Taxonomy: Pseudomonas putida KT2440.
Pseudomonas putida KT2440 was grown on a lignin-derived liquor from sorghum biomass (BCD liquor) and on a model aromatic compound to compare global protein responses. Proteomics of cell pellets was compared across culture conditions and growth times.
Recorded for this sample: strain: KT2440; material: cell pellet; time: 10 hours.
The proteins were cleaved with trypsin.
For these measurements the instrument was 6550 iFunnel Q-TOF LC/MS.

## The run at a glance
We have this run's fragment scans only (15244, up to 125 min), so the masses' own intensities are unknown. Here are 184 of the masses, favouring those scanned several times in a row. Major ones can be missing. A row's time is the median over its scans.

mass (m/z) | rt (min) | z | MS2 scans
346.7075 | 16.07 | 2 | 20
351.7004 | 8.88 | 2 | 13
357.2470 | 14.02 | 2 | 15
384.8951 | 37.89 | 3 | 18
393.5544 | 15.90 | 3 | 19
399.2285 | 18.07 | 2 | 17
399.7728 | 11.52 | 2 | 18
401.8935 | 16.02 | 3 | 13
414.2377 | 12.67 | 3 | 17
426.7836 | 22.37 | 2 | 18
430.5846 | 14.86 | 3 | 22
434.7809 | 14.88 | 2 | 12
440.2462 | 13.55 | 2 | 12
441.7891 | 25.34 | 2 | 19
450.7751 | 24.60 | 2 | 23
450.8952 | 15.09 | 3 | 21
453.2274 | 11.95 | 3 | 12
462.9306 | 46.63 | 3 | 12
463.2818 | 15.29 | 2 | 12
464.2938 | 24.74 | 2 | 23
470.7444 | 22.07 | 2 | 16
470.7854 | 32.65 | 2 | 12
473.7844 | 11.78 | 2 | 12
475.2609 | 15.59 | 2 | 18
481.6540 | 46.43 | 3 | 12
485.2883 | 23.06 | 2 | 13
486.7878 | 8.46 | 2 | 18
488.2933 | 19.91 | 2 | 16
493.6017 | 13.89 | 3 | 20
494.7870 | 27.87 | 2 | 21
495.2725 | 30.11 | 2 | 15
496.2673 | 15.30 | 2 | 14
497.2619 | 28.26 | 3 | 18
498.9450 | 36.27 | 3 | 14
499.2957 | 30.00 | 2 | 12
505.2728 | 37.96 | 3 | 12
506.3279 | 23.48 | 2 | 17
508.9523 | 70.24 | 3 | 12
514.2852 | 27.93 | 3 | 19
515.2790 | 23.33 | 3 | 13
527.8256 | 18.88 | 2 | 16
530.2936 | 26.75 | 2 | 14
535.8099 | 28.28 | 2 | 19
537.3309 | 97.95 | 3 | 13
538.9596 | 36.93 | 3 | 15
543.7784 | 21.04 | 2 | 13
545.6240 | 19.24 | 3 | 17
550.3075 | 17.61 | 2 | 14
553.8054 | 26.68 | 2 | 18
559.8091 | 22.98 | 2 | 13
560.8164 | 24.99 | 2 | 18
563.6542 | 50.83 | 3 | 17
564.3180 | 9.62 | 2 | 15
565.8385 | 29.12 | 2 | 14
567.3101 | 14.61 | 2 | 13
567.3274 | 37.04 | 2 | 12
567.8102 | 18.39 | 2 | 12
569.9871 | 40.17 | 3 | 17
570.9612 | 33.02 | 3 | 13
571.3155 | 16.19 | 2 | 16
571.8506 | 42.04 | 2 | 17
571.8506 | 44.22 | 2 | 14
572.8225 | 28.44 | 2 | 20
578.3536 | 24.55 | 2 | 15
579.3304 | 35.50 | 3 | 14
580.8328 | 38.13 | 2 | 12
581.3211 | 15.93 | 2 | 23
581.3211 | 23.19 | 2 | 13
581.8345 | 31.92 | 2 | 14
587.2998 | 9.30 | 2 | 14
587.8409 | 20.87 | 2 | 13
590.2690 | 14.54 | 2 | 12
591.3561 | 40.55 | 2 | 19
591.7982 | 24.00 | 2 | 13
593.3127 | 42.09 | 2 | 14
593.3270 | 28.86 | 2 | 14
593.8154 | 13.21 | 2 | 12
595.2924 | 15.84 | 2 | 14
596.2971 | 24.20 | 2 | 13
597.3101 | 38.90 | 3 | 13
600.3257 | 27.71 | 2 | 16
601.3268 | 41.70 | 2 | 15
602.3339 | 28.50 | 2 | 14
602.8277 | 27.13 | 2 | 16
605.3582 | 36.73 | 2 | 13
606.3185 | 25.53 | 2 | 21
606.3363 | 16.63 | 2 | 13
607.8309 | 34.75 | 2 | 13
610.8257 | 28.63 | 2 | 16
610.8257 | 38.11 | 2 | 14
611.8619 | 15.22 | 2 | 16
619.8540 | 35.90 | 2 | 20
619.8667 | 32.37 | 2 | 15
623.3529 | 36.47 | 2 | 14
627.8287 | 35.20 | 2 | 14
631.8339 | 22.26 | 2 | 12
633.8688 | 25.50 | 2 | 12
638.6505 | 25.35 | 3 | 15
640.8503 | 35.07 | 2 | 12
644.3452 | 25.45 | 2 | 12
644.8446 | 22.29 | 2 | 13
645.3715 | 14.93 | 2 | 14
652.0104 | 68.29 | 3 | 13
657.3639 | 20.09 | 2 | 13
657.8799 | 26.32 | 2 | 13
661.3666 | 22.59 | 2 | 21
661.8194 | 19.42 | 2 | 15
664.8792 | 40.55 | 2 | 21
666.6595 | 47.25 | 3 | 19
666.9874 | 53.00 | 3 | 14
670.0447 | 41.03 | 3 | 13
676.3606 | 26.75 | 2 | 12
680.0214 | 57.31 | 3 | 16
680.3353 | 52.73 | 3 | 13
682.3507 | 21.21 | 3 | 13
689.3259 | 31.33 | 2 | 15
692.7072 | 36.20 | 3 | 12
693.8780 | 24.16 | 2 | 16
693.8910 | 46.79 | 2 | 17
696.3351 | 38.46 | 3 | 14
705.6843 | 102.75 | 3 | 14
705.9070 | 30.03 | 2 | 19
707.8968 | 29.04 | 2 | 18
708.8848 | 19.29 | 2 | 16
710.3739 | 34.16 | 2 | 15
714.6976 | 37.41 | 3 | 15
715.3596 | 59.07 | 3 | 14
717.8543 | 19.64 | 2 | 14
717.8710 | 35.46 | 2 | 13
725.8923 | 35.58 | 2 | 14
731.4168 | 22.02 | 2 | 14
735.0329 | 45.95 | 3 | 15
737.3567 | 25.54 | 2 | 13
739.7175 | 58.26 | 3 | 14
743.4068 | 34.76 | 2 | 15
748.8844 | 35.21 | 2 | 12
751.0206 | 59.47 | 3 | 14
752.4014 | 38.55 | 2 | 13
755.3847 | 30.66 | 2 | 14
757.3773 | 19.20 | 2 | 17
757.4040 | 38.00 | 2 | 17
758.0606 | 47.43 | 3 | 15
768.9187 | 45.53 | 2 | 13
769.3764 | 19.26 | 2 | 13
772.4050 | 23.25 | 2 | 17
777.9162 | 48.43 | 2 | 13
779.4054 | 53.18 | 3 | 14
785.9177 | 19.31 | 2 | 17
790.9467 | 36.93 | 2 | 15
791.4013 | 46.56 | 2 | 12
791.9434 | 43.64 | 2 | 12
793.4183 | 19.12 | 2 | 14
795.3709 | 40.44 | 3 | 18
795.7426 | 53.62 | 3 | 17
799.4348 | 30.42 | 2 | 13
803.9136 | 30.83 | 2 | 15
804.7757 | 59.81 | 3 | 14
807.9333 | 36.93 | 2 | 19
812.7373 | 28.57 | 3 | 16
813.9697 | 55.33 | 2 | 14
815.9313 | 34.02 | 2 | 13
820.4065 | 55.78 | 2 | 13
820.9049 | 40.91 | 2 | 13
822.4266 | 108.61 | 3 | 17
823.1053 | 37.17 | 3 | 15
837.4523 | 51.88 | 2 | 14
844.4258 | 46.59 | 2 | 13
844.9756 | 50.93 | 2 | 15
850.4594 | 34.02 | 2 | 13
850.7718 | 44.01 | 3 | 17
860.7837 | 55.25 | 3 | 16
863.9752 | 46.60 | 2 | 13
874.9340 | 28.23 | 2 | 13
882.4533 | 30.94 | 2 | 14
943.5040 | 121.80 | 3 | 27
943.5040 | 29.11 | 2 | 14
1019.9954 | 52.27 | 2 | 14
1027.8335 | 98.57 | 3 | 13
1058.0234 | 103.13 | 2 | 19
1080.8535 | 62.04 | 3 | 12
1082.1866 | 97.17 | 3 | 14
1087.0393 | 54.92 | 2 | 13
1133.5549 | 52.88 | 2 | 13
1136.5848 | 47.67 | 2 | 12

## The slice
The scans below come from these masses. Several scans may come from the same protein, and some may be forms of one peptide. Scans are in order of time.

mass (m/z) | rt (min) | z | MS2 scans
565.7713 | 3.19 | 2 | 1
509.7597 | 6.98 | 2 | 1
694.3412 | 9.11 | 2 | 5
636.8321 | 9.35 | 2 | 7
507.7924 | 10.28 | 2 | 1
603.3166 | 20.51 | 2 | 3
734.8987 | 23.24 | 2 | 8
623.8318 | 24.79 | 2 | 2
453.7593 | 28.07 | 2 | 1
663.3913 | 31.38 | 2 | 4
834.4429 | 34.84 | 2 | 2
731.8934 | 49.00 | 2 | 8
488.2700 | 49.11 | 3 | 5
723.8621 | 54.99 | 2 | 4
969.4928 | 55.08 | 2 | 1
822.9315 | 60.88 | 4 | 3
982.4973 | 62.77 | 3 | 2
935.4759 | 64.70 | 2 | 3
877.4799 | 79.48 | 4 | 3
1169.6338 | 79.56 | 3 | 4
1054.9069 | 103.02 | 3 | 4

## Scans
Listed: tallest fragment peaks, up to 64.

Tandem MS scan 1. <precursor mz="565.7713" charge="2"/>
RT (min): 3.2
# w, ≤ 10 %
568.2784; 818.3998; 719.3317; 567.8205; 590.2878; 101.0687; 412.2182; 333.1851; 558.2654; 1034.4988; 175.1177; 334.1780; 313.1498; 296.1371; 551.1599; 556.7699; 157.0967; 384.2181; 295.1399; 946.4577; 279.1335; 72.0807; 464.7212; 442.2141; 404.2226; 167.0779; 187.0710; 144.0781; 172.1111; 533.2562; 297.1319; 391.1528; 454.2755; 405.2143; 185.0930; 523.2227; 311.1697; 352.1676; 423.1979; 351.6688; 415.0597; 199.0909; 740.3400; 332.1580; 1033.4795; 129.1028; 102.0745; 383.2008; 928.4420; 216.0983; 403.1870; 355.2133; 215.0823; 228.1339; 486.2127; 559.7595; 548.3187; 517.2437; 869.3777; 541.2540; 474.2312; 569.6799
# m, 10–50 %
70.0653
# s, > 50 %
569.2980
Ranking:
1) PSQVEGEAASR (firm)
Source protein: D-hydantoinase/dihydropyrimidinase (dht, Q59699)
Fragment annotation: 70.0653 -> P immonium | 72.0807 -> V immonium | 157.0967 -> a2 | 175.1177 -> y1 | 185.0930 -> b2 | 295.1399 -> b3-H2O | 313.1498 -> b3 | 333.1851 -> y3 | 404.2226 -> y4 | 412.2182 -> b4 | 464.7212 -> y9-H2O 2+ | 517.2437 -> y10 2+ | 541.2540 -> b5 | 556.7699 -> p-H2O 2+ | 590.2878 -> y6 | 719.3317 -> y7 | 818.3998 -> y8 | 928.4420 -> y9-H2O | 946.4577 -> y9 | 1033.4795 -> y10

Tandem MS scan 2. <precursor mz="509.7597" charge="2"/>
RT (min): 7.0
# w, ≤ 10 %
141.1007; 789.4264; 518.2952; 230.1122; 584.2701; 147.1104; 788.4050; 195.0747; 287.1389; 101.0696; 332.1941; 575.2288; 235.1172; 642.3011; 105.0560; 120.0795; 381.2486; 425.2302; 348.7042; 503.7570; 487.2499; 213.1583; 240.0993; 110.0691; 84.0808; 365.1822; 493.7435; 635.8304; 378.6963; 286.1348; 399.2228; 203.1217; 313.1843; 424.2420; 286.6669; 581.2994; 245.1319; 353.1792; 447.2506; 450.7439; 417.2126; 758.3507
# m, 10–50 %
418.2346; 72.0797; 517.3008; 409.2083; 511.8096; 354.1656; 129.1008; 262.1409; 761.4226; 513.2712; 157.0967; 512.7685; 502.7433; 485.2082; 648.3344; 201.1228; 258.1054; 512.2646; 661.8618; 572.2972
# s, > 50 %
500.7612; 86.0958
Ranking:
1) QELMVGVDK (firm)
Source protein: RNA polymerase-binding transcription factor DksA (dksA, Q88DX5)
Fragment annotation: 72.0797 -> V immonium | 84.0808 -> K-NH3 immonium | 86.0958 -> L/I immonium | 101.0696 -> a1 | 129.1008 -> y1-H2O | 147.1104 -> y1 | 157.0967 -> internal-VG | 230.1122 -> a2 | 240.0993 -> b2-H2O | 245.1319 -> internal-LM | 258.1054 -> b2 | 262.1409 -> y2 | 353.1792 -> b3-H2O | 354.1656 -> b3-NH3 | 418.2346 -> y4 | 485.2082 -> b4-NH3 | 500.7612 -> p-H2O 2+ | 517.3008 -> y5 | 584.2701 -> b5-NH3 | 648.3344 -> y6 | 761.4226 -> y7

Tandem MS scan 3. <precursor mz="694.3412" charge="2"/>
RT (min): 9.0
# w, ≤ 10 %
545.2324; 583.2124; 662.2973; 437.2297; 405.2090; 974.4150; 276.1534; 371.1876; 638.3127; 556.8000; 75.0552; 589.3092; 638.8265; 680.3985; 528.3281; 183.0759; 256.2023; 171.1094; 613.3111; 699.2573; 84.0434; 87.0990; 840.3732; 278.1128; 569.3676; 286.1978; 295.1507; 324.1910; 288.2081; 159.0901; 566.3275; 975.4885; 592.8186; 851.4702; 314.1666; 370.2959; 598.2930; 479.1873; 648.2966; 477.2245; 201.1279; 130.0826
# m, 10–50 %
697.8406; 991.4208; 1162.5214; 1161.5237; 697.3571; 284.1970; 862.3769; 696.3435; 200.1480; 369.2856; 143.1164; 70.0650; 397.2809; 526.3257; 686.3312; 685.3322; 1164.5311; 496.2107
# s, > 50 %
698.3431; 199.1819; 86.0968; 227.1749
Ranking:
1) LLGIEAEEQEEK (good)
Source protein: Aspartate--tRNA(Asp/Asn) ligase (aspS, Q88NJ4)
Fragment annotation: 84.0434 -> E-H2O immonium | 86.0968 -> L/I immonium | 87.0990 -> L/I immonium M+1 | 199.1819 -> a2 | 227.1749 -> b2 | 256.2023 -> a3 | 276.1534 -> y2 | 284.1970 -> b3 | 369.2856 -> a4 | 397.2809 -> b4 | 496.2107 -> y8 2+ | 526.3257 -> b5 | 662.2973 -> y5 | 862.3769 -> y7 | 991.4208 -> y8 | 1161.5237 -> y10 | 1162.5214 -> y10 M+1

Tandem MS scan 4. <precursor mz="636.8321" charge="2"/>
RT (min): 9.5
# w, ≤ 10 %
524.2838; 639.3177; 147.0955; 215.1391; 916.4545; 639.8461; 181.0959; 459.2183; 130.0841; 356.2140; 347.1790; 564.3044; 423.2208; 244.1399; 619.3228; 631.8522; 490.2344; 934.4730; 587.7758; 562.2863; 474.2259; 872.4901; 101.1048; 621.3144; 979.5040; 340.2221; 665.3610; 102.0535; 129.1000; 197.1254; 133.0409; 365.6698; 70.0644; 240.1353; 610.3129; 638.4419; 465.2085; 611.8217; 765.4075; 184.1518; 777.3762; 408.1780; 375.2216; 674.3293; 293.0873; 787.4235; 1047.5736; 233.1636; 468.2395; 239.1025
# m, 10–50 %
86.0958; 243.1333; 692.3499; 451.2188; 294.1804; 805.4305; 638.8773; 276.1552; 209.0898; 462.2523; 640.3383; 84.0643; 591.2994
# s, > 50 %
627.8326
Ranking:
1) QPLELTESVEK (firm)
Source protein: Small ribosomal subunit protein uS9 (rpsI, Q88N96)
Fragment annotation: 70.0644 -> P immonium | 86.0958 -> L/I immonium | 102.0535 -> E immonium | 130.0841 -> y1-NH3 | 209.0898 -> b2-NH3 | 215.1391 -> internal-LT | 243.1333 -> internal-LE | 276.1552 -> y2 | 375.2216 -> y3 | 451.2188 -> b4-NH3 | 459.2183 -> y8-NH3 2+ | 462.2523 -> y4 | 468.2395 -> b4 | 524.2838 -> y9 2+ | 564.3044 -> b5-NH3 | 591.2994 -> y5 | 627.8326 -> p-H2O 2+ | 665.3610 -> b6-NH3 | 674.3293 -> y6-H2O | 692.3499 -> y6 | 787.4235 -> y7-H2O | 805.4305 -> y7 | 916.4545 -> y8-H2O | 934.4730 -> y8 | 979.5040 -> b9-H2O | 1047.5736 -> y9

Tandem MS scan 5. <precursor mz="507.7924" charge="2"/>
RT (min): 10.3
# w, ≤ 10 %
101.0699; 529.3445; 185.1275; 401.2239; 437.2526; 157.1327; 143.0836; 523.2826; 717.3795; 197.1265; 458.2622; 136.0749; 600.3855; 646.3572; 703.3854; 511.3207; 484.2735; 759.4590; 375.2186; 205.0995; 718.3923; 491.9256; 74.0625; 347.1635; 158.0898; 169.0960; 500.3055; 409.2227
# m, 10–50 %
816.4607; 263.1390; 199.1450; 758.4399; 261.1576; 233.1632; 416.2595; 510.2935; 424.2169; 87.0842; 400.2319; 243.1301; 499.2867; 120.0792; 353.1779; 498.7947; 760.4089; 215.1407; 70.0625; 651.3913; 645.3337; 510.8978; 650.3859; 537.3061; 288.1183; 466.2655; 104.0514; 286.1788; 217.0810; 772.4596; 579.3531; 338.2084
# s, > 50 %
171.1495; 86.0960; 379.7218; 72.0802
Ranking:
1) VVSEALGALR (good)
Source protein: Aspartate--tRNA(Asp/Asn) ligase (aspS, Q88NJ4)
Fragment annotation: 72.0802 -> V immonium | 86.0960 -> L/I immonium | 158.0898 -> y1-NH3 | 171.1495 -> a2 | 199.1450 -> b2 | 286.1788 -> b3 | 288.1183 -> internal-SEA | 416.2595 -> y4 | 458.2622 -> y9 2+ | 498.7947 -> p-H2O 2+ | 499.2867 -> p-NH3 2+ | 529.3445 -> y5 | 600.3855 -> y6 | 816.4607 -> y8

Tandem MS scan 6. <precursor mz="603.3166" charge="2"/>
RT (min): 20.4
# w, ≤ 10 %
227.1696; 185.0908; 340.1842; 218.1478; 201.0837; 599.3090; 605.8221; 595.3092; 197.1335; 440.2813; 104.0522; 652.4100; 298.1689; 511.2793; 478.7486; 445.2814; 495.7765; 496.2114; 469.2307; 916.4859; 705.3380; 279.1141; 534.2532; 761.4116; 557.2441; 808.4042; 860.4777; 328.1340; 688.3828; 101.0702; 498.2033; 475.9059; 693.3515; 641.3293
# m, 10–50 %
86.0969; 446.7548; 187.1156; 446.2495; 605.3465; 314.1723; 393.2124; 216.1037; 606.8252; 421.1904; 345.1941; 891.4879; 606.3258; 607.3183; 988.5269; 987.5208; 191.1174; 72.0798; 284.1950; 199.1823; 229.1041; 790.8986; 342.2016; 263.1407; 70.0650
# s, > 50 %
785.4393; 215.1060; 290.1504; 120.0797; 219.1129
Ranking:
1) FAAMPIEEVAK (tentative)
2) FAAMPLEEVAK (tentative)
Leucine and isoleucine cannot be told apart here.
Source protein: Cbb3-type cytochrome c oxidase subunit (ccoP-II, Q88F41)
Fragment annotation, taking the likeliest candidate: 70.0650 -> P immonium | 72.0798 -> V immonium | 86.0969 -> L/I immonium | 104.0522 -> M immonium | 120.0797 -> F immonium | 191.1174 -> a2 | 218.1478 -> y2 | 219.1129 -> b2 | 290.1504 -> b3 | 340.1842 -> internal-PIE | 421.1904 -> b4 | 469.2307 -> internal-PIEE | 688.3828 -> y6 | 785.4393 -> y7 | 916.4859 -> y8 | 987.5208 -> y9 | 988.5269 -> y9 M+1

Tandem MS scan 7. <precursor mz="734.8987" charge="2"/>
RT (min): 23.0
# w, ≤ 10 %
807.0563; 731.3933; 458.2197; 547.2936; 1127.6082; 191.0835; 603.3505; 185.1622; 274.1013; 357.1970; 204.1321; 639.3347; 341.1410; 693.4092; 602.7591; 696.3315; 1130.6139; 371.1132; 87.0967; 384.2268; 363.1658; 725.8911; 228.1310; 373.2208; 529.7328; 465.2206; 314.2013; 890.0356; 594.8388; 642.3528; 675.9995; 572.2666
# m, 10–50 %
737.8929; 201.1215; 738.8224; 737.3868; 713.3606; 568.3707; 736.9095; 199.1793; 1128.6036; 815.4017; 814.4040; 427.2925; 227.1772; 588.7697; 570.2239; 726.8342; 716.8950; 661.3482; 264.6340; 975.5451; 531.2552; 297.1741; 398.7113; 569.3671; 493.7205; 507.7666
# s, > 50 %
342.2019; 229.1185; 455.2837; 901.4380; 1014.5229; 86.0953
Ranking:
1) DILIISTPQDTPR (firm)
Source protein: Glucose-1-phosphate thymidylyltransferase (rfbA, Q88LZ3)
Fragment annotation: 86.0953 -> L/I immonium | 199.1793 -> internal-IL-CO | 201.1215 -> a2 | 227.1772 -> internal-IL | 229.1185 -> b2 | 342.2019 -> b3 | 373.2208 -> y3 | 427.2925 -> a4 | 455.2837 -> b4 | 507.7666 -> y9 2+ | 568.3707 -> b5 | 696.3315 -> y6-NH3 | 713.3606 -> y6 | 725.8911 -> p-H2O 2+ | 814.4040 -> y7 | 815.4017 -> y7 M+1 | 901.4380 -> y8 | 1014.5229 -> y9 | 1127.6082 -> y10

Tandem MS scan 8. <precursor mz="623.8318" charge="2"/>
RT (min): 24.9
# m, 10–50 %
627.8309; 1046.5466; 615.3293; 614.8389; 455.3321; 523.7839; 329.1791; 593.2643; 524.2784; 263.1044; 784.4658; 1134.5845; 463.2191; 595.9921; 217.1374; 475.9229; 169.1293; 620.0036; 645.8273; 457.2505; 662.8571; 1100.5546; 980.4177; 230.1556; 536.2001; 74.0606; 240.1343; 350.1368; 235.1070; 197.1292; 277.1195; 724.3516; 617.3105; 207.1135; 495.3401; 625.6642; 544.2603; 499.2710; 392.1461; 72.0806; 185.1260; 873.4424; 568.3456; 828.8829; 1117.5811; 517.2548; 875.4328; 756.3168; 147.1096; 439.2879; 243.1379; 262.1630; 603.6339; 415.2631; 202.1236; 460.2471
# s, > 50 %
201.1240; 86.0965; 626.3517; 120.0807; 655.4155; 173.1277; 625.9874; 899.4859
Ranking:
1) LSFDEPALLNK (firm)
Source protein: Transaldolase (tal, Q88KX1)
Fragment annotation: 86.0965 -> L/I immonium | 120.0807 -> F immonium | 173.1277 -> a2 | 201.1240 -> b2 | 207.1135 -> internal-SF-CO | 235.1070 -> internal-SF | 263.1044 -> internal-FD | 350.1368 -> internal-SFD | 392.1461 -> internal-FDE | 463.2191 -> b4 | 523.7839 -> y9 2+ | 614.8389 -> p-H2O 2+ | 615.3293 -> p-NH3 2+ | 655.4155 -> y6 | 784.4658 -> y7 | 873.4424 -> b8 | 899.4859 -> y8 | 1046.5466 -> y9 | 1100.5546 -> b10

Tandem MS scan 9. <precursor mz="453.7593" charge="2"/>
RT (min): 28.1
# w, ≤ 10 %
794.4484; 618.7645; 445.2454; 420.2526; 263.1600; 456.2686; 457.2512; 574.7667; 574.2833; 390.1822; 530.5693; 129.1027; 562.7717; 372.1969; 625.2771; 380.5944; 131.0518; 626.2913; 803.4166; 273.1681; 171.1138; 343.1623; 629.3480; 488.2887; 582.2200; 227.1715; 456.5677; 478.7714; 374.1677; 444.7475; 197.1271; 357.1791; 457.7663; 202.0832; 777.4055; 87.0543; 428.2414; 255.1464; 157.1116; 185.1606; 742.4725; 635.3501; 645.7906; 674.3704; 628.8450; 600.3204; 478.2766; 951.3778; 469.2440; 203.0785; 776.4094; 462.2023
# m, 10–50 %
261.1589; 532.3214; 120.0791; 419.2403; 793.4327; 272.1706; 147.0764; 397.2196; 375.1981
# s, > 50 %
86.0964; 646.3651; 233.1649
Ranking:
1) IFNLFPR (firm)
Source protein: D-hydantoinase/dihydropyrimidinase (dht, Q59699)
Fragment annotation: 86.0964 -> L/I immonium | 87.0543 -> N immonium | 120.0791 -> F immonium | 233.1649 -> a2 | 255.1464 -> y2-NH3 | 261.1589 -> b2 | 272.1706 -> y2 | 375.1981 -> b3 | 397.2196 -> y6 2+ | 419.2403 -> y3 | 445.2454 -> p-NH3 2+ | 488.2887 -> b4 | 532.3214 -> y4 | 635.3501 -> b5 | 646.3651 -> y5 | 776.4094 -> y6-NH3 | 793.4327 -> y6

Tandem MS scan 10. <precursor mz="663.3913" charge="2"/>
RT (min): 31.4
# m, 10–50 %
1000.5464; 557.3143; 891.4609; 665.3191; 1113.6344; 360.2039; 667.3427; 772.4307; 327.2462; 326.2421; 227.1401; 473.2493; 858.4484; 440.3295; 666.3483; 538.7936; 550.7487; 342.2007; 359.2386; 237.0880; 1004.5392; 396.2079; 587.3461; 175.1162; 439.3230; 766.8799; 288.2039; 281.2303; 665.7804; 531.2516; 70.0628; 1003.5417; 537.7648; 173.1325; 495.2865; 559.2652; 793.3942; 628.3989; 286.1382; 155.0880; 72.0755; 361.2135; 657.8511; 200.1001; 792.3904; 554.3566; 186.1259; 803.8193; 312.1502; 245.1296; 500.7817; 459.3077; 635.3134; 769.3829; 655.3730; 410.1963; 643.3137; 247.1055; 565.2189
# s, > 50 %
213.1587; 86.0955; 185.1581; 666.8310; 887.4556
Ranking:
1) LVLLDGQEVALR (firm)
Source protein: Phenylalanine--tRNA ligase beta subunit (pheT, Q88K22)
Fragment annotation: 86.0955 -> L/I immonium | 175.1162 -> y1 | 213.1587 -> b2 | 286.1382 -> internal-LDG | 288.2039 -> y2 | 326.2421 -> b3 | 342.2007 -> internal-LLD | 359.2386 -> y3 | 439.3230 -> b4 | 500.7817 -> y9 2+ | 554.3566 -> b5 | 557.3143 -> y10 2+ | 587.3461 -> y5 | 772.4307 -> y7 | 887.4556 -> y8 | 1000.5464 -> y9 | 1113.6344 -> y10

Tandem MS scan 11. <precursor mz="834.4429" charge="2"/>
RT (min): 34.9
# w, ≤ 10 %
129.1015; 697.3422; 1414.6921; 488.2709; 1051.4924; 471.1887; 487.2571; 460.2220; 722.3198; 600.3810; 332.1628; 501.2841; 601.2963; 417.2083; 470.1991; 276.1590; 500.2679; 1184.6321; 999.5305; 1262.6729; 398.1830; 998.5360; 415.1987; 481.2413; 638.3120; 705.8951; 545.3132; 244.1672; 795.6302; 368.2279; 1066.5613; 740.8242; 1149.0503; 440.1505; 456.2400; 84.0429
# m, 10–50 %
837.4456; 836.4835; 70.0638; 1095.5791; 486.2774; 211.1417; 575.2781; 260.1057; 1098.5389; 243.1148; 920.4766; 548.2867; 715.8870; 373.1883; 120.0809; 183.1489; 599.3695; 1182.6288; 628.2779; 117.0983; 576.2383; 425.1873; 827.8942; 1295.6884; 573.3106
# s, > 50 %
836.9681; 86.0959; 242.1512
Ranking:
1) LQMLSPPQLDELQR (good)
Source protein: LPS-assembly lipoprotein LptE (lptE, Q88DN0)
Fragment annotation: 70.0638 -> P immonium | 86.0959 -> L/I immonium | 242.1512 -> b2 | 332.1628 -> internal-MLS | 373.1883 -> b3 | 460.2220 -> internal-QMLS | 486.2774 -> b4 | 545.3132 -> y4 | 548.2867 -> y9 2+ | 573.3106 -> b5 | 998.5360 -> y8 | 999.5305 -> y8 M+1 | 1095.5791 -> y9 | 1182.6288 -> y10 | 1295.6884 -> y11

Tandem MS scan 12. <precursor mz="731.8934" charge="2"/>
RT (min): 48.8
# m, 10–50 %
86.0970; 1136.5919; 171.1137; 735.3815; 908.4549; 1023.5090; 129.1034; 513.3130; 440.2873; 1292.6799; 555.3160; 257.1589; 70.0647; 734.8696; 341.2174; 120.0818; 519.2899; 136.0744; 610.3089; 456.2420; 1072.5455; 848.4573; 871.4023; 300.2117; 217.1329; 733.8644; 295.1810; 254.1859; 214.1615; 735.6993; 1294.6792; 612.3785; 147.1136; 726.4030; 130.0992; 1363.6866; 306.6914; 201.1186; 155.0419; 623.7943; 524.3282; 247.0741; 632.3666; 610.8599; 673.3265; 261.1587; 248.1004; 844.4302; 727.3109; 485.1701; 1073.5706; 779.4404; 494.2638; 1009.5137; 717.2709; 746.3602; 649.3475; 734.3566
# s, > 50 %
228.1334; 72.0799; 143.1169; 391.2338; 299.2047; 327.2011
Ranking:
1) VAGVLDEFIQPFK (firm)
Source protein: Cytochrome C (PP_1659, Q88MB5)
Fragment annotation: 70.0647 -> P immonium | 72.0799 -> V immonium | 86.0970 -> L/I immonium | 120.0818 -> F immonium | 143.1169 -> a2 | 147.1136 -> y1 | 171.1137 -> b2 | 228.1334 -> b3 | 261.1587 -> internal-FI | 299.2047 -> a4 | 327.2011 -> b4 | 341.2174 -> internal-AGVL | 391.2338 -> y3 | 440.2873 -> b5 | 519.2899 -> y4 | 555.3160 -> b6 | 632.3666 -> y5 | 779.4404 -> y6 | 1023.5090 -> y8 | 1136.5919 -> y9 | 1292.6799 -> y11

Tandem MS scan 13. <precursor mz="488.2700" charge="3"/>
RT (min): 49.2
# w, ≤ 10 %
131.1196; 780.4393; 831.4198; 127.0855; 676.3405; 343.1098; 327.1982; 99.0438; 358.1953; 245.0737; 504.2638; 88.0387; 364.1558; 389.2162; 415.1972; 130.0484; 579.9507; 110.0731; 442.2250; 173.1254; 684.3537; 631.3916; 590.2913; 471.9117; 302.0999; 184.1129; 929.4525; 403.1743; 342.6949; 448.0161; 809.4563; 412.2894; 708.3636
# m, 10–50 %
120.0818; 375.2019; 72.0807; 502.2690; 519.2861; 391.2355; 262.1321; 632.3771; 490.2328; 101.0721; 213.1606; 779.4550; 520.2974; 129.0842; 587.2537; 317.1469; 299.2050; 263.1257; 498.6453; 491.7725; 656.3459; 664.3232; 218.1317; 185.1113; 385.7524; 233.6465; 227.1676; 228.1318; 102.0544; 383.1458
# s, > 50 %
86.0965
The same neutral mass as scan 12, in a different charge state and at about the same time. Shared peaks include that scan's b3, b4, y3, y4, y5 and y6.
Ranking:
1) VAGVLDEFIQPFK (good)
Source protein: Cytochrome C (PP_1659, Q88MB5)
Fragment annotation: 72.0807 -> V immonium | 86.0965 -> L/I immonium | 88.0387 -> D immonium | 102.0544 -> E immonium | 120.0818 -> F immonium | 228.1318 -> b3 | 299.2050 -> a4 | 327.1982 -> b4 | 389.2162 -> internal-FIQ | 391.2355 -> y3 | 502.2690 -> y4-NH3 | 519.2861 -> y4 | 632.3771 -> y5 | 684.3537 -> b7 | 779.4550 -> y6 | 831.4198 -> b8

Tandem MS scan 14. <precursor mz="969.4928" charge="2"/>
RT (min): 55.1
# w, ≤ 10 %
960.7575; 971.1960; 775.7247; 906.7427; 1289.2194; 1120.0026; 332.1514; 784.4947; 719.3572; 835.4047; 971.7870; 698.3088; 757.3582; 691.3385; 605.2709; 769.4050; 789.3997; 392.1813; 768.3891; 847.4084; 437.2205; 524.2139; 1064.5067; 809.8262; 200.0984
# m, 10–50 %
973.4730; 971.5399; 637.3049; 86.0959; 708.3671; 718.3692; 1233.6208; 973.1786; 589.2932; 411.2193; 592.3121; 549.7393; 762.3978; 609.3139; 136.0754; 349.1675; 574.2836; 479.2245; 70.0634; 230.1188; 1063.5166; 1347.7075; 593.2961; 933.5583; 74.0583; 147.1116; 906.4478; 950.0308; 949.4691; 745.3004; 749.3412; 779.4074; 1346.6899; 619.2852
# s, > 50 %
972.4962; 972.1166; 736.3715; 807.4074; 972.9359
Ranking:
1) LDYSILGLNNLELMSDK (firm)
Source protein: LPS-assembly lipoprotein LptE (lptE, Q88DN0)
Fragment annotation: 86.0959 -> L/I immonium | 136.0754 -> Y immonium | 147.1116 -> y1 | 332.1514 -> y3-NH3 | 349.1675 -> y3 | 392.1813 -> b3 | 574.2836 -> b5-H2O | 593.2961 -> y5 | 762.3978 -> b7 | 949.4691 -> y8 | 972.4962 -> b9-NH3 | 1063.5166 -> y9 | 1233.6208 -> y11 | 1346.6899 -> y12

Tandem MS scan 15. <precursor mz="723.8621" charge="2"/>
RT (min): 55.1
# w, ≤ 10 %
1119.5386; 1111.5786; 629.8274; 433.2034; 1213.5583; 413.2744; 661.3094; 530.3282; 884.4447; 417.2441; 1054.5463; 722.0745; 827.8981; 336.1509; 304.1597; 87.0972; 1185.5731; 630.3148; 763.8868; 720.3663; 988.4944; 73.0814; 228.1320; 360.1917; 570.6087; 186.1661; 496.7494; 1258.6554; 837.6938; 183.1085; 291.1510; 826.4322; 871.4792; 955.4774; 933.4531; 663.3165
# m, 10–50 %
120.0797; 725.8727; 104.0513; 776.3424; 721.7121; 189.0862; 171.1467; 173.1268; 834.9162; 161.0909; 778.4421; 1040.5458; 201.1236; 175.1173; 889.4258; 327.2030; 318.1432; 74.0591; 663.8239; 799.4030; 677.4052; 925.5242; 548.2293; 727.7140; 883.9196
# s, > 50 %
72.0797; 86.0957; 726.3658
Ranking:
1) TSFADFTFLLER (firm)
Source protein: Cytochrome C (PP_1659, Q88MB5)
Fragment annotation: 74.0591 -> a1 | 86.0957 -> L/I immonium | 120.0797 -> F immonium | 161.0909 -> a2 | 175.1173 -> y1 | 189.0862 -> b2 | 304.1597 -> y2 | 318.1432 -> b3-H2O | 336.1509 -> b3 | 417.2441 -> y3 | 530.3282 -> y4 | 629.8274 -> y10 2+ | 677.4052 -> y5 | 778.4421 -> y6 | 925.5242 -> y7 | 1040.5458 -> y8 | 1111.5786 -> y9 | 1258.6554 -> y10

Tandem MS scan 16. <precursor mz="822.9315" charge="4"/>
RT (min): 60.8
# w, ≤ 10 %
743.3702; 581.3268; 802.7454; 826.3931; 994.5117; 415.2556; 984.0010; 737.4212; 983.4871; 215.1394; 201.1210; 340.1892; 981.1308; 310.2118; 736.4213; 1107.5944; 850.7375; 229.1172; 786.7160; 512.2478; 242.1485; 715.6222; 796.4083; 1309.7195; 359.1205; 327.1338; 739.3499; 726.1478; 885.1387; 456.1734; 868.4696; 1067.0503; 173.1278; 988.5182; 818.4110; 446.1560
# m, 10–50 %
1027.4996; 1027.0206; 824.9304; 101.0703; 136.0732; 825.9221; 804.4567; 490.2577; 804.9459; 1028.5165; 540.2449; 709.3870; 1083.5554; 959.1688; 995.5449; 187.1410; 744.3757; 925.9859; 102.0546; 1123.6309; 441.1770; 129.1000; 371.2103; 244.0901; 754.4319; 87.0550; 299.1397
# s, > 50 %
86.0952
Ranking:
1) LTISPELLQQLSDDQGELPQVLKPGNAGEAK (good)
Source protein: Transaldolase (tal, Q88KX1)
Fragment annotation: 86.0952 -> L/I immonium | 87.0550 -> N immonium | 101.0703 -> Q immonium | 102.0546 -> E immonium | 187.1410 -> a2 | 201.1210 -> y2-NH3 | 215.1394 -> b2 | 310.2118 -> b3-H2O | 340.1892 -> internal-PEL | 359.1205 -> internal-DDQ | 415.2556 -> b4 | 581.3268 -> internal-PELLQ | 709.3870 -> internal-PELLQQ | 736.4213 -> b7-H2O | 743.3702 -> y8 | 754.4319 -> b7 | 868.4696 -> y17 2+ | 925.9859 -> y18 2+ | 983.4871 -> y19 2+ | 1027.0206 -> y20 2+ | 1083.5554 -> y21 2+ | 1123.6309 -> b10
Probable second peptide in the scan: YYNVIYDIIEDVK (2+, m/z 823.91): 327.1338 -> b2 | 441.1770 -> b3 | 540.2449 -> b4 | 994.5117 -> y8 | 1107.5944 -> y9

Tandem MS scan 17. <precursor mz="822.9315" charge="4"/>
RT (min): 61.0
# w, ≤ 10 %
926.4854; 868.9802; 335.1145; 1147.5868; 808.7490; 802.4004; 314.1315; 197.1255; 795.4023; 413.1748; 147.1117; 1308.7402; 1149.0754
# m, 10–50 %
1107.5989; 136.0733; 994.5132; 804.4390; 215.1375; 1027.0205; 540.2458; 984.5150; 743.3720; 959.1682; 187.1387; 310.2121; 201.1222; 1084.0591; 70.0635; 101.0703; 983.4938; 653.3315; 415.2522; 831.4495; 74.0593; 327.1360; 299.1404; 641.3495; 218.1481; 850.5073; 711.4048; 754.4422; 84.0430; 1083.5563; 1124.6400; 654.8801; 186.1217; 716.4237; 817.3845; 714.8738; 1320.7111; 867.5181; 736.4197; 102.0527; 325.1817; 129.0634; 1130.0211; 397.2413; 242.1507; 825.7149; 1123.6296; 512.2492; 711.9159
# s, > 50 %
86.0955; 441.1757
The same precursor as scan 16 and at about the same time. The peaks in common include that scan's b2, b4, b7, b10, y8, y19 2+, y20 2+ and y21 2+.
Ranking:
1) LTISPELLQQLSDDQGELPQVLKPGNAGEAK (firm)
Source protein: Transaldolase (tal, Q88KX1)
Fragment annotation: 70.0635 -> P immonium | 74.0593 -> y1 2+ | 84.0430 -> E-H2O immonium | 86.0955 -> L/I immonium | 101.0703 -> Q immonium | 147.1117 -> y1 | 197.1255 -> b2-H2O | 201.1222 -> y2-NH3 | 215.1375 -> b2 | 218.1481 -> y2 | 242.1507 -> internal-LQ | 310.2121 -> b3-H2O | 314.1315 -> internal-SPE | 397.2413 -> b4-H2O | 415.2522 -> b4 | 641.3495 -> b6 | 654.8801 -> y13 2+ | 711.4048 -> y14 2+ | 736.4197 -> b7-H2O | 743.3720 -> y8 | 754.4422 -> b7 | 804.4390 -> y16 2+ | 867.5181 -> b8 | 926.4854 -> y26 3+ | 983.4938 -> y19 2+ | 1027.0205 -> y20 2+ | 1083.5563 -> y21 2+ | 1084.0591 -> y21 2+ M+1 | 1123.6296 -> b10 | 1124.6400 -> b10 M+1 | 1147.5868 -> y22 2+ | 1308.7402 -> y13
Probable second peptide in the scan: YYNVIYDIIEDVK (2+, m/z 823.91): 327.1360 -> b2 | 441.1757 -> b3 | 540.2458 -> b4 | 653.3315 -> b5 | 831.4495 -> y7 | 994.5132 -> y8 | 1107.5989 -> y9 | 1320.7111 -> y11

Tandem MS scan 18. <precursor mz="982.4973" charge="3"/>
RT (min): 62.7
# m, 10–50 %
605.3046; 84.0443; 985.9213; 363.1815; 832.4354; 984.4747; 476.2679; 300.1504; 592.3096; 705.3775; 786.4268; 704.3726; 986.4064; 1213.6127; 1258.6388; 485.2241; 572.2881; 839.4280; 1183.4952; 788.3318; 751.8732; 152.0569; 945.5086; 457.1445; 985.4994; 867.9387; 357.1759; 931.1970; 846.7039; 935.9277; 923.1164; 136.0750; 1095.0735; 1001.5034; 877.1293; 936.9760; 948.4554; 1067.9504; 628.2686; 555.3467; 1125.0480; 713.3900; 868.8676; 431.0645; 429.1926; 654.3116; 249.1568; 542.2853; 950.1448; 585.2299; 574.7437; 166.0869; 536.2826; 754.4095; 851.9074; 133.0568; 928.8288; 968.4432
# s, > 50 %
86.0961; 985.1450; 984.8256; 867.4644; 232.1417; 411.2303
Ranking:
1) GELEITDLNNLYLQQQQLQVEIMGR (firm)
Source protein: Glucose-1-phosphate thymidylyltransferase (rfbA, Q88LZ3)
Fragment annotation: 84.0443 -> E-H2O immonium | 86.0961 -> L/I immonium | 136.0750 -> Y immonium | 232.1417 -> y2 | 300.1504 -> b3 | 357.1759 -> internal-QVE | 363.1815 -> y3 | 429.1926 -> b4 | 476.2679 -> y4 | 542.2853 -> b5 | 592.3096 -> y10-H2O 2+ | 605.3046 -> y5 | 704.3726 -> y6 | 832.4354 -> y7 | 867.4644 -> y14 2+ | 945.5086 -> y8 | 968.4432 -> b9-NH3 | 985.4994 -> b9

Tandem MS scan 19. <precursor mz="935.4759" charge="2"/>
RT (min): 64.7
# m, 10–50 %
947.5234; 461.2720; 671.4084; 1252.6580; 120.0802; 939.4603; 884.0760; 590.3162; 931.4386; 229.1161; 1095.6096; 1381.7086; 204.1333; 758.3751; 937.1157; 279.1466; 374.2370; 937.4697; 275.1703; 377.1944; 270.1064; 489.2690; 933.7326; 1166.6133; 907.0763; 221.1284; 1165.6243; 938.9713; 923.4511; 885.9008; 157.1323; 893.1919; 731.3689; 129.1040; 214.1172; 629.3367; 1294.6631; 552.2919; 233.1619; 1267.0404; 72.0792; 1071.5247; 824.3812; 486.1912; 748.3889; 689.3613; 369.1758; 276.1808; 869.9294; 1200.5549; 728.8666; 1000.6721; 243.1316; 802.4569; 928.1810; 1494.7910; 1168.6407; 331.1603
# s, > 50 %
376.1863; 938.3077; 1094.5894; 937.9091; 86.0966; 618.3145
Ranking:
1) DLFLESAFFEPISVAGK (firm)
Source protein: Phenylalanine--tRNA ligase beta subunit (pheT, Q88K22)
Fragment annotation: 72.0792 -> V immonium | 86.0966 -> L/I immonium | 120.0802 -> F immonium | 129.1040 -> y1-H2O | 204.1333 -> y2 | 229.1161 -> b2 | 243.1316 -> internal-LE | 275.1703 -> y3 | 374.2370 -> y4 | 376.1863 -> b3 | 461.2720 -> y5 | 489.2690 -> b4 | 590.3162 -> a5 | 618.3145 -> b5 | 671.4084 -> y7 | 758.3751 -> b7-H2O | 923.4511 -> b8 | 947.5234 -> y9 | 1094.5894 -> y10 | 1165.6243 -> y11 | 1252.6580 -> y12 | 1381.7086 -> y13 | 1494.7910 -> y14

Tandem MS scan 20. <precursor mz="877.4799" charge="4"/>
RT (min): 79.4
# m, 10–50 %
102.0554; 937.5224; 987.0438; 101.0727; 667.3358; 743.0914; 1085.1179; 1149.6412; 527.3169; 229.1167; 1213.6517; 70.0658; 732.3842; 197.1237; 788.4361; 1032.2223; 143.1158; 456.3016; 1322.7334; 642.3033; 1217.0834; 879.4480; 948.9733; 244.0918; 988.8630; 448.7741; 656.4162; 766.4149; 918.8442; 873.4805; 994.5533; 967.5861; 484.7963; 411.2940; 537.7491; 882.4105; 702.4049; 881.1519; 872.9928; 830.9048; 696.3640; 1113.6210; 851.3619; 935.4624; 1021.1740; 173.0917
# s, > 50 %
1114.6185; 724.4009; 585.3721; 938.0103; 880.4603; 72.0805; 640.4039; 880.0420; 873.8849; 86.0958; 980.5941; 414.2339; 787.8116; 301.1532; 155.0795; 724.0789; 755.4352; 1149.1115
Ranking:
1) ATQLLLDIVGGEAGPVVEAVSEQHLPQVAPVTLR (firm)
Source protein: Phenylalanine--tRNA ligase beta subunit (pheT, Q88K22)
Fragment annotation: 70.0658 -> P immonium | 72.0805 -> V immonium | 86.0958 -> L/I immonium | 102.0554 -> E immonium | 155.0795 -> b2-H2O | 173.0917 -> b2 | 229.1167 -> internal-LD | 244.0918 -> internal-GGE | 301.1532 -> b3 | 414.2339 -> b4 | 527.3169 -> b5 | 585.3721 -> y5 | 640.4039 -> b6 | 656.4162 -> y6 | 755.4352 -> b7 | 766.4149 -> y22 3+ | 872.9928 -> y16 2+ | 880.4603 -> y26 3+ | 937.5224 -> y17 2+ | 967.5861 -> b9 | 980.5941 -> y9 | 987.0438 -> y18 2+ | 1085.1179 -> y20 2+ | 1113.6210 -> y21 2+ | 1149.1115 -> y22 2+ | 1213.6517 -> y23 2+

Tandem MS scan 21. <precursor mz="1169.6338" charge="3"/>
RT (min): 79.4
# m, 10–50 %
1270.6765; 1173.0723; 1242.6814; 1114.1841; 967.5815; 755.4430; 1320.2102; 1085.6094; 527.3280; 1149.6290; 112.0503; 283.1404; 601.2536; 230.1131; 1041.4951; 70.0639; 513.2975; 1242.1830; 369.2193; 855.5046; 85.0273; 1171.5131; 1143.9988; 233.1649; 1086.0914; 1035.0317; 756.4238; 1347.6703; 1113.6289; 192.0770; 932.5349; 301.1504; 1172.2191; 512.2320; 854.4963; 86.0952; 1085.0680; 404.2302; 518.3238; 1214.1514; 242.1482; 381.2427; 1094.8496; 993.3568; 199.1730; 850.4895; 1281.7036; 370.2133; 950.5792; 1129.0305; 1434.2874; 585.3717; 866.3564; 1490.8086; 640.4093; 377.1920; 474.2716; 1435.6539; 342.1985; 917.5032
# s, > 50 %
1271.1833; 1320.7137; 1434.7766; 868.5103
Same neutral mass as scan 20, in a different charge state and at about the same time. Recurring here: that scan's b3, b6, b9, y5 and y21 2+.
Ranking:
1) ATQLLLDIVGGEAGPVVEAVSEQHLPQVAPVTLR (fair)
2) ATQLILDIVGGEAGPIVEAVSEQHLPNVAPVTLR (speculative)
More than one peptide fits the precursor and some of the fragments.
Source protein: Phenylalanine--tRNA ligase beta subunit (pheT, Q88K22), if the peptide is right
Fragment annotation, taking the likeliest candidate: 70.0639 -> P immonium | 86.0952 -> L/I immonium | 283.1404 -> b3-H2O | 301.1504 -> b3 | 585.3717 -> y5 | 640.4093 -> b6 | 868.5103 -> b8 | 967.5815 -> b9 | 1113.6289 -> y21 2+ | 1242.1830 -> y24 2+ | 1242.6814 -> y24 2+ M+1 | 1270.6765 -> y25 2+ | 1271.1833 -> y25 2+ M+1 | 1281.7036 -> b13 | 1320.2102 -> y26 2+ | 1320.7137 -> b14-H2O | 1434.2874 -> y28 2+ | 1490.8086 -> y29 2+

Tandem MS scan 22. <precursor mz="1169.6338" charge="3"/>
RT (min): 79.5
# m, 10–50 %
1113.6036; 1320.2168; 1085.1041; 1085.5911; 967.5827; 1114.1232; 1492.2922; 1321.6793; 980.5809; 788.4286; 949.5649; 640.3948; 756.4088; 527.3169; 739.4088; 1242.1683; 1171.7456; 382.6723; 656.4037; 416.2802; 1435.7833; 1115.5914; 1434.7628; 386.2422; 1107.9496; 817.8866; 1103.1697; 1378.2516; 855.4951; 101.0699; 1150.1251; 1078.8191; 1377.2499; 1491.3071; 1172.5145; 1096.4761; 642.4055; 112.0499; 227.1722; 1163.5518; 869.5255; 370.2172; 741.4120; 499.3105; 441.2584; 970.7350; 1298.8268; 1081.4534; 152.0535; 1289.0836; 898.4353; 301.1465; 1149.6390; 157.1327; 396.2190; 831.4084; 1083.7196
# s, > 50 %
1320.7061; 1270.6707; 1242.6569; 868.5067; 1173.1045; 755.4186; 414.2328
The same neutral mass as scan 20, at another charge and at about the same time. Shared peaks include scan 20's b5, b6, b7, b9, y6, y9, y20 2+ and y21 2+.
Ranking:
1) ATQLLLDIVGGEAGPVVEAVSEQHLPQVAPVTLR (good)
Source protein: Phenylalanine--tRNA ligase beta subunit (pheT, Q88K22)
Fragment annotation: 101.0699 -> Q immonium | 227.1722 -> internal-LL | 301.1465 -> b3 | 396.2190 -> b4-H2O | 414.2328 -> b4 | 527.3169 -> b5 | 640.3948 -> b6 | 656.4037 -> y6 | 755.4186 -> b7 | 868.5067 -> b8 | 949.5649 -> b9-H2O | 967.5827 -> b9 | 980.5809 -> y9 | 1085.1041 -> y20 2+ | 1113.6036 -> y21 2+ | 1242.1683 -> y24 2+ | 1270.6707 -> y25 2+ | 1320.2168 -> y26 2+ | 1320.7061 -> b14-H2O | 1321.6793 -> b14-NH3 | 1435.7833 -> b15

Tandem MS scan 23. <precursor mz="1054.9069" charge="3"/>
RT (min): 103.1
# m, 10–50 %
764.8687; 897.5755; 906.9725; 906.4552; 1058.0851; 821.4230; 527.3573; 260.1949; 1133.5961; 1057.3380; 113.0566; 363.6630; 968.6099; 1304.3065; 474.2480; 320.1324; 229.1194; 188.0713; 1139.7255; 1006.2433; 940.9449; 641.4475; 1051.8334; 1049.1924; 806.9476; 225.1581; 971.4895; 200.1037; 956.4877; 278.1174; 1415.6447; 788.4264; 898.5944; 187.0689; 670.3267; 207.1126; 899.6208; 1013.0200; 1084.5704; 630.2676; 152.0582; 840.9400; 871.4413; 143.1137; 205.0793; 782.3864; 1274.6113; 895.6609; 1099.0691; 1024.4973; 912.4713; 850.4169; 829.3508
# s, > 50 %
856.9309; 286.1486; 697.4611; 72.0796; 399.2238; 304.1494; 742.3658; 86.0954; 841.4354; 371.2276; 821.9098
Ranking:
1) DLGIPTPAFADILSQEGLDAAVASIGLPAVLK (good)
Fragment annotation: 72.0796 -> V immonium | 86.0954 -> L/I immonium | 229.1194 -> b2 | 260.1949 -> y2 | 371.2276 -> a4 | 399.2238 -> b4 | 527.3573 -> y5 | 697.4611 -> y7 | 897.5755 -> y9 | 912.4713 -> b9 | 968.6099 -> y10

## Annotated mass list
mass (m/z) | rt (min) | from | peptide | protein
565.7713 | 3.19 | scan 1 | PSQVEGEAASR | dht
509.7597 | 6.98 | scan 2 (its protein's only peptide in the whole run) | QELMVGVDK | dksA (rests on one peptide)
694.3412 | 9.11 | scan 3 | LLGIEAEEQEEK | aspS
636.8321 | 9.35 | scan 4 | QPLELTESVEK | rpsI
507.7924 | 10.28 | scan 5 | VVSEALGALR | aspS
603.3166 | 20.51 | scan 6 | FAAMPIEEVAK (I or L uncertain) | ccoP-II
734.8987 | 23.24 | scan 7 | DILIISTPQDTPR | rfbA
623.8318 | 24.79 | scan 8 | LSFDEPALLNK | tal
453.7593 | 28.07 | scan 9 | IFNLFPR | dht
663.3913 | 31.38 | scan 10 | LVLLDGQEVALR | pheT
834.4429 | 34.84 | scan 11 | LQMLSPPQLDELQR | lptE
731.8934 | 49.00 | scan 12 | VAGVLDEFIQPFK | Cytochrome C (Q88MB5)
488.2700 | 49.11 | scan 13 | VAGVLDEFIQPFK | Cytochrome C (Q88MB5)
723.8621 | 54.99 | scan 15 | TSFADFTFLLER | Cytochrome C (Q88MB5)
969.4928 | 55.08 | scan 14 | LDYSILGLNNLELMSDK | lptE
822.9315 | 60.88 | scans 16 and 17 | LTISPELLQQLSDDQGELPQVLKPGNAGEAK | tal
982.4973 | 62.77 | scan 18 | GELEITDLNNLYLQQQQLQVEIMGR | rfbA
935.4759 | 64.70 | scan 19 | DLFLESAFFEPISVAGK | pheT
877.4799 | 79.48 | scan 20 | ATQLLLDIVGGEAGPVVEAVSEQHLPQVAPVTLR | pheT
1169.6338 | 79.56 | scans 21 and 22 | ATQLLLDIVGGEAGPVVEAVSEQHLPQVAPVTLR | pheT
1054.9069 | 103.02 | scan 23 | DLGIPTPAFADILSQEGLDAAVASIGLPAVLK | -

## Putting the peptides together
- Scans 1 and 9: 2 peptides of D-hydantoinase/dihydropyrimidinase (dht, Q59699). These scans cover residues 213-223 and 375-381 of its 495 residues.
- Scans 3 and 5: 2 peptides of Aspartate--tRNA(Asp/Asn) ligase (aspS, Q88NJ4). These scans cover residues 404-413 and 503-514 of its 591 residues.
- Scans 7 and 18: 2 peptides of Glucose-1-phosphate thymidylyltransferase (rfbA, Q88LZ3). These scans cover residues 50-62 and 195-219 of its 293 residues.
- Scans 8, 16 and 17: 2 peptides of Transaldolase (tal, Q88KX1). These scans cover residues 94-104 and 234-264 of its 308 residues.
- Scans 10, 19, 20 and 22: 3 peptides of Phenylalanine--tRNA ligase beta subunit (pheT, Q88K22). These scans cover residues 286-297, 330-346 and 376-409 of its 793 residues. Scan 21 may belong here too.
- Scans 11 and 14: 2 peptides of LPS-assembly lipoprotein LptE (lptE, Q88DN0). These scans cover residues 98-114 and 154-167 of its 201 residues.
- Scans 12, 13 and 15: 2 peptides of Cytochrome C (PP_1659, Q88MB5). These scans cover residues 133-145 and 427-438 of its 446 residues.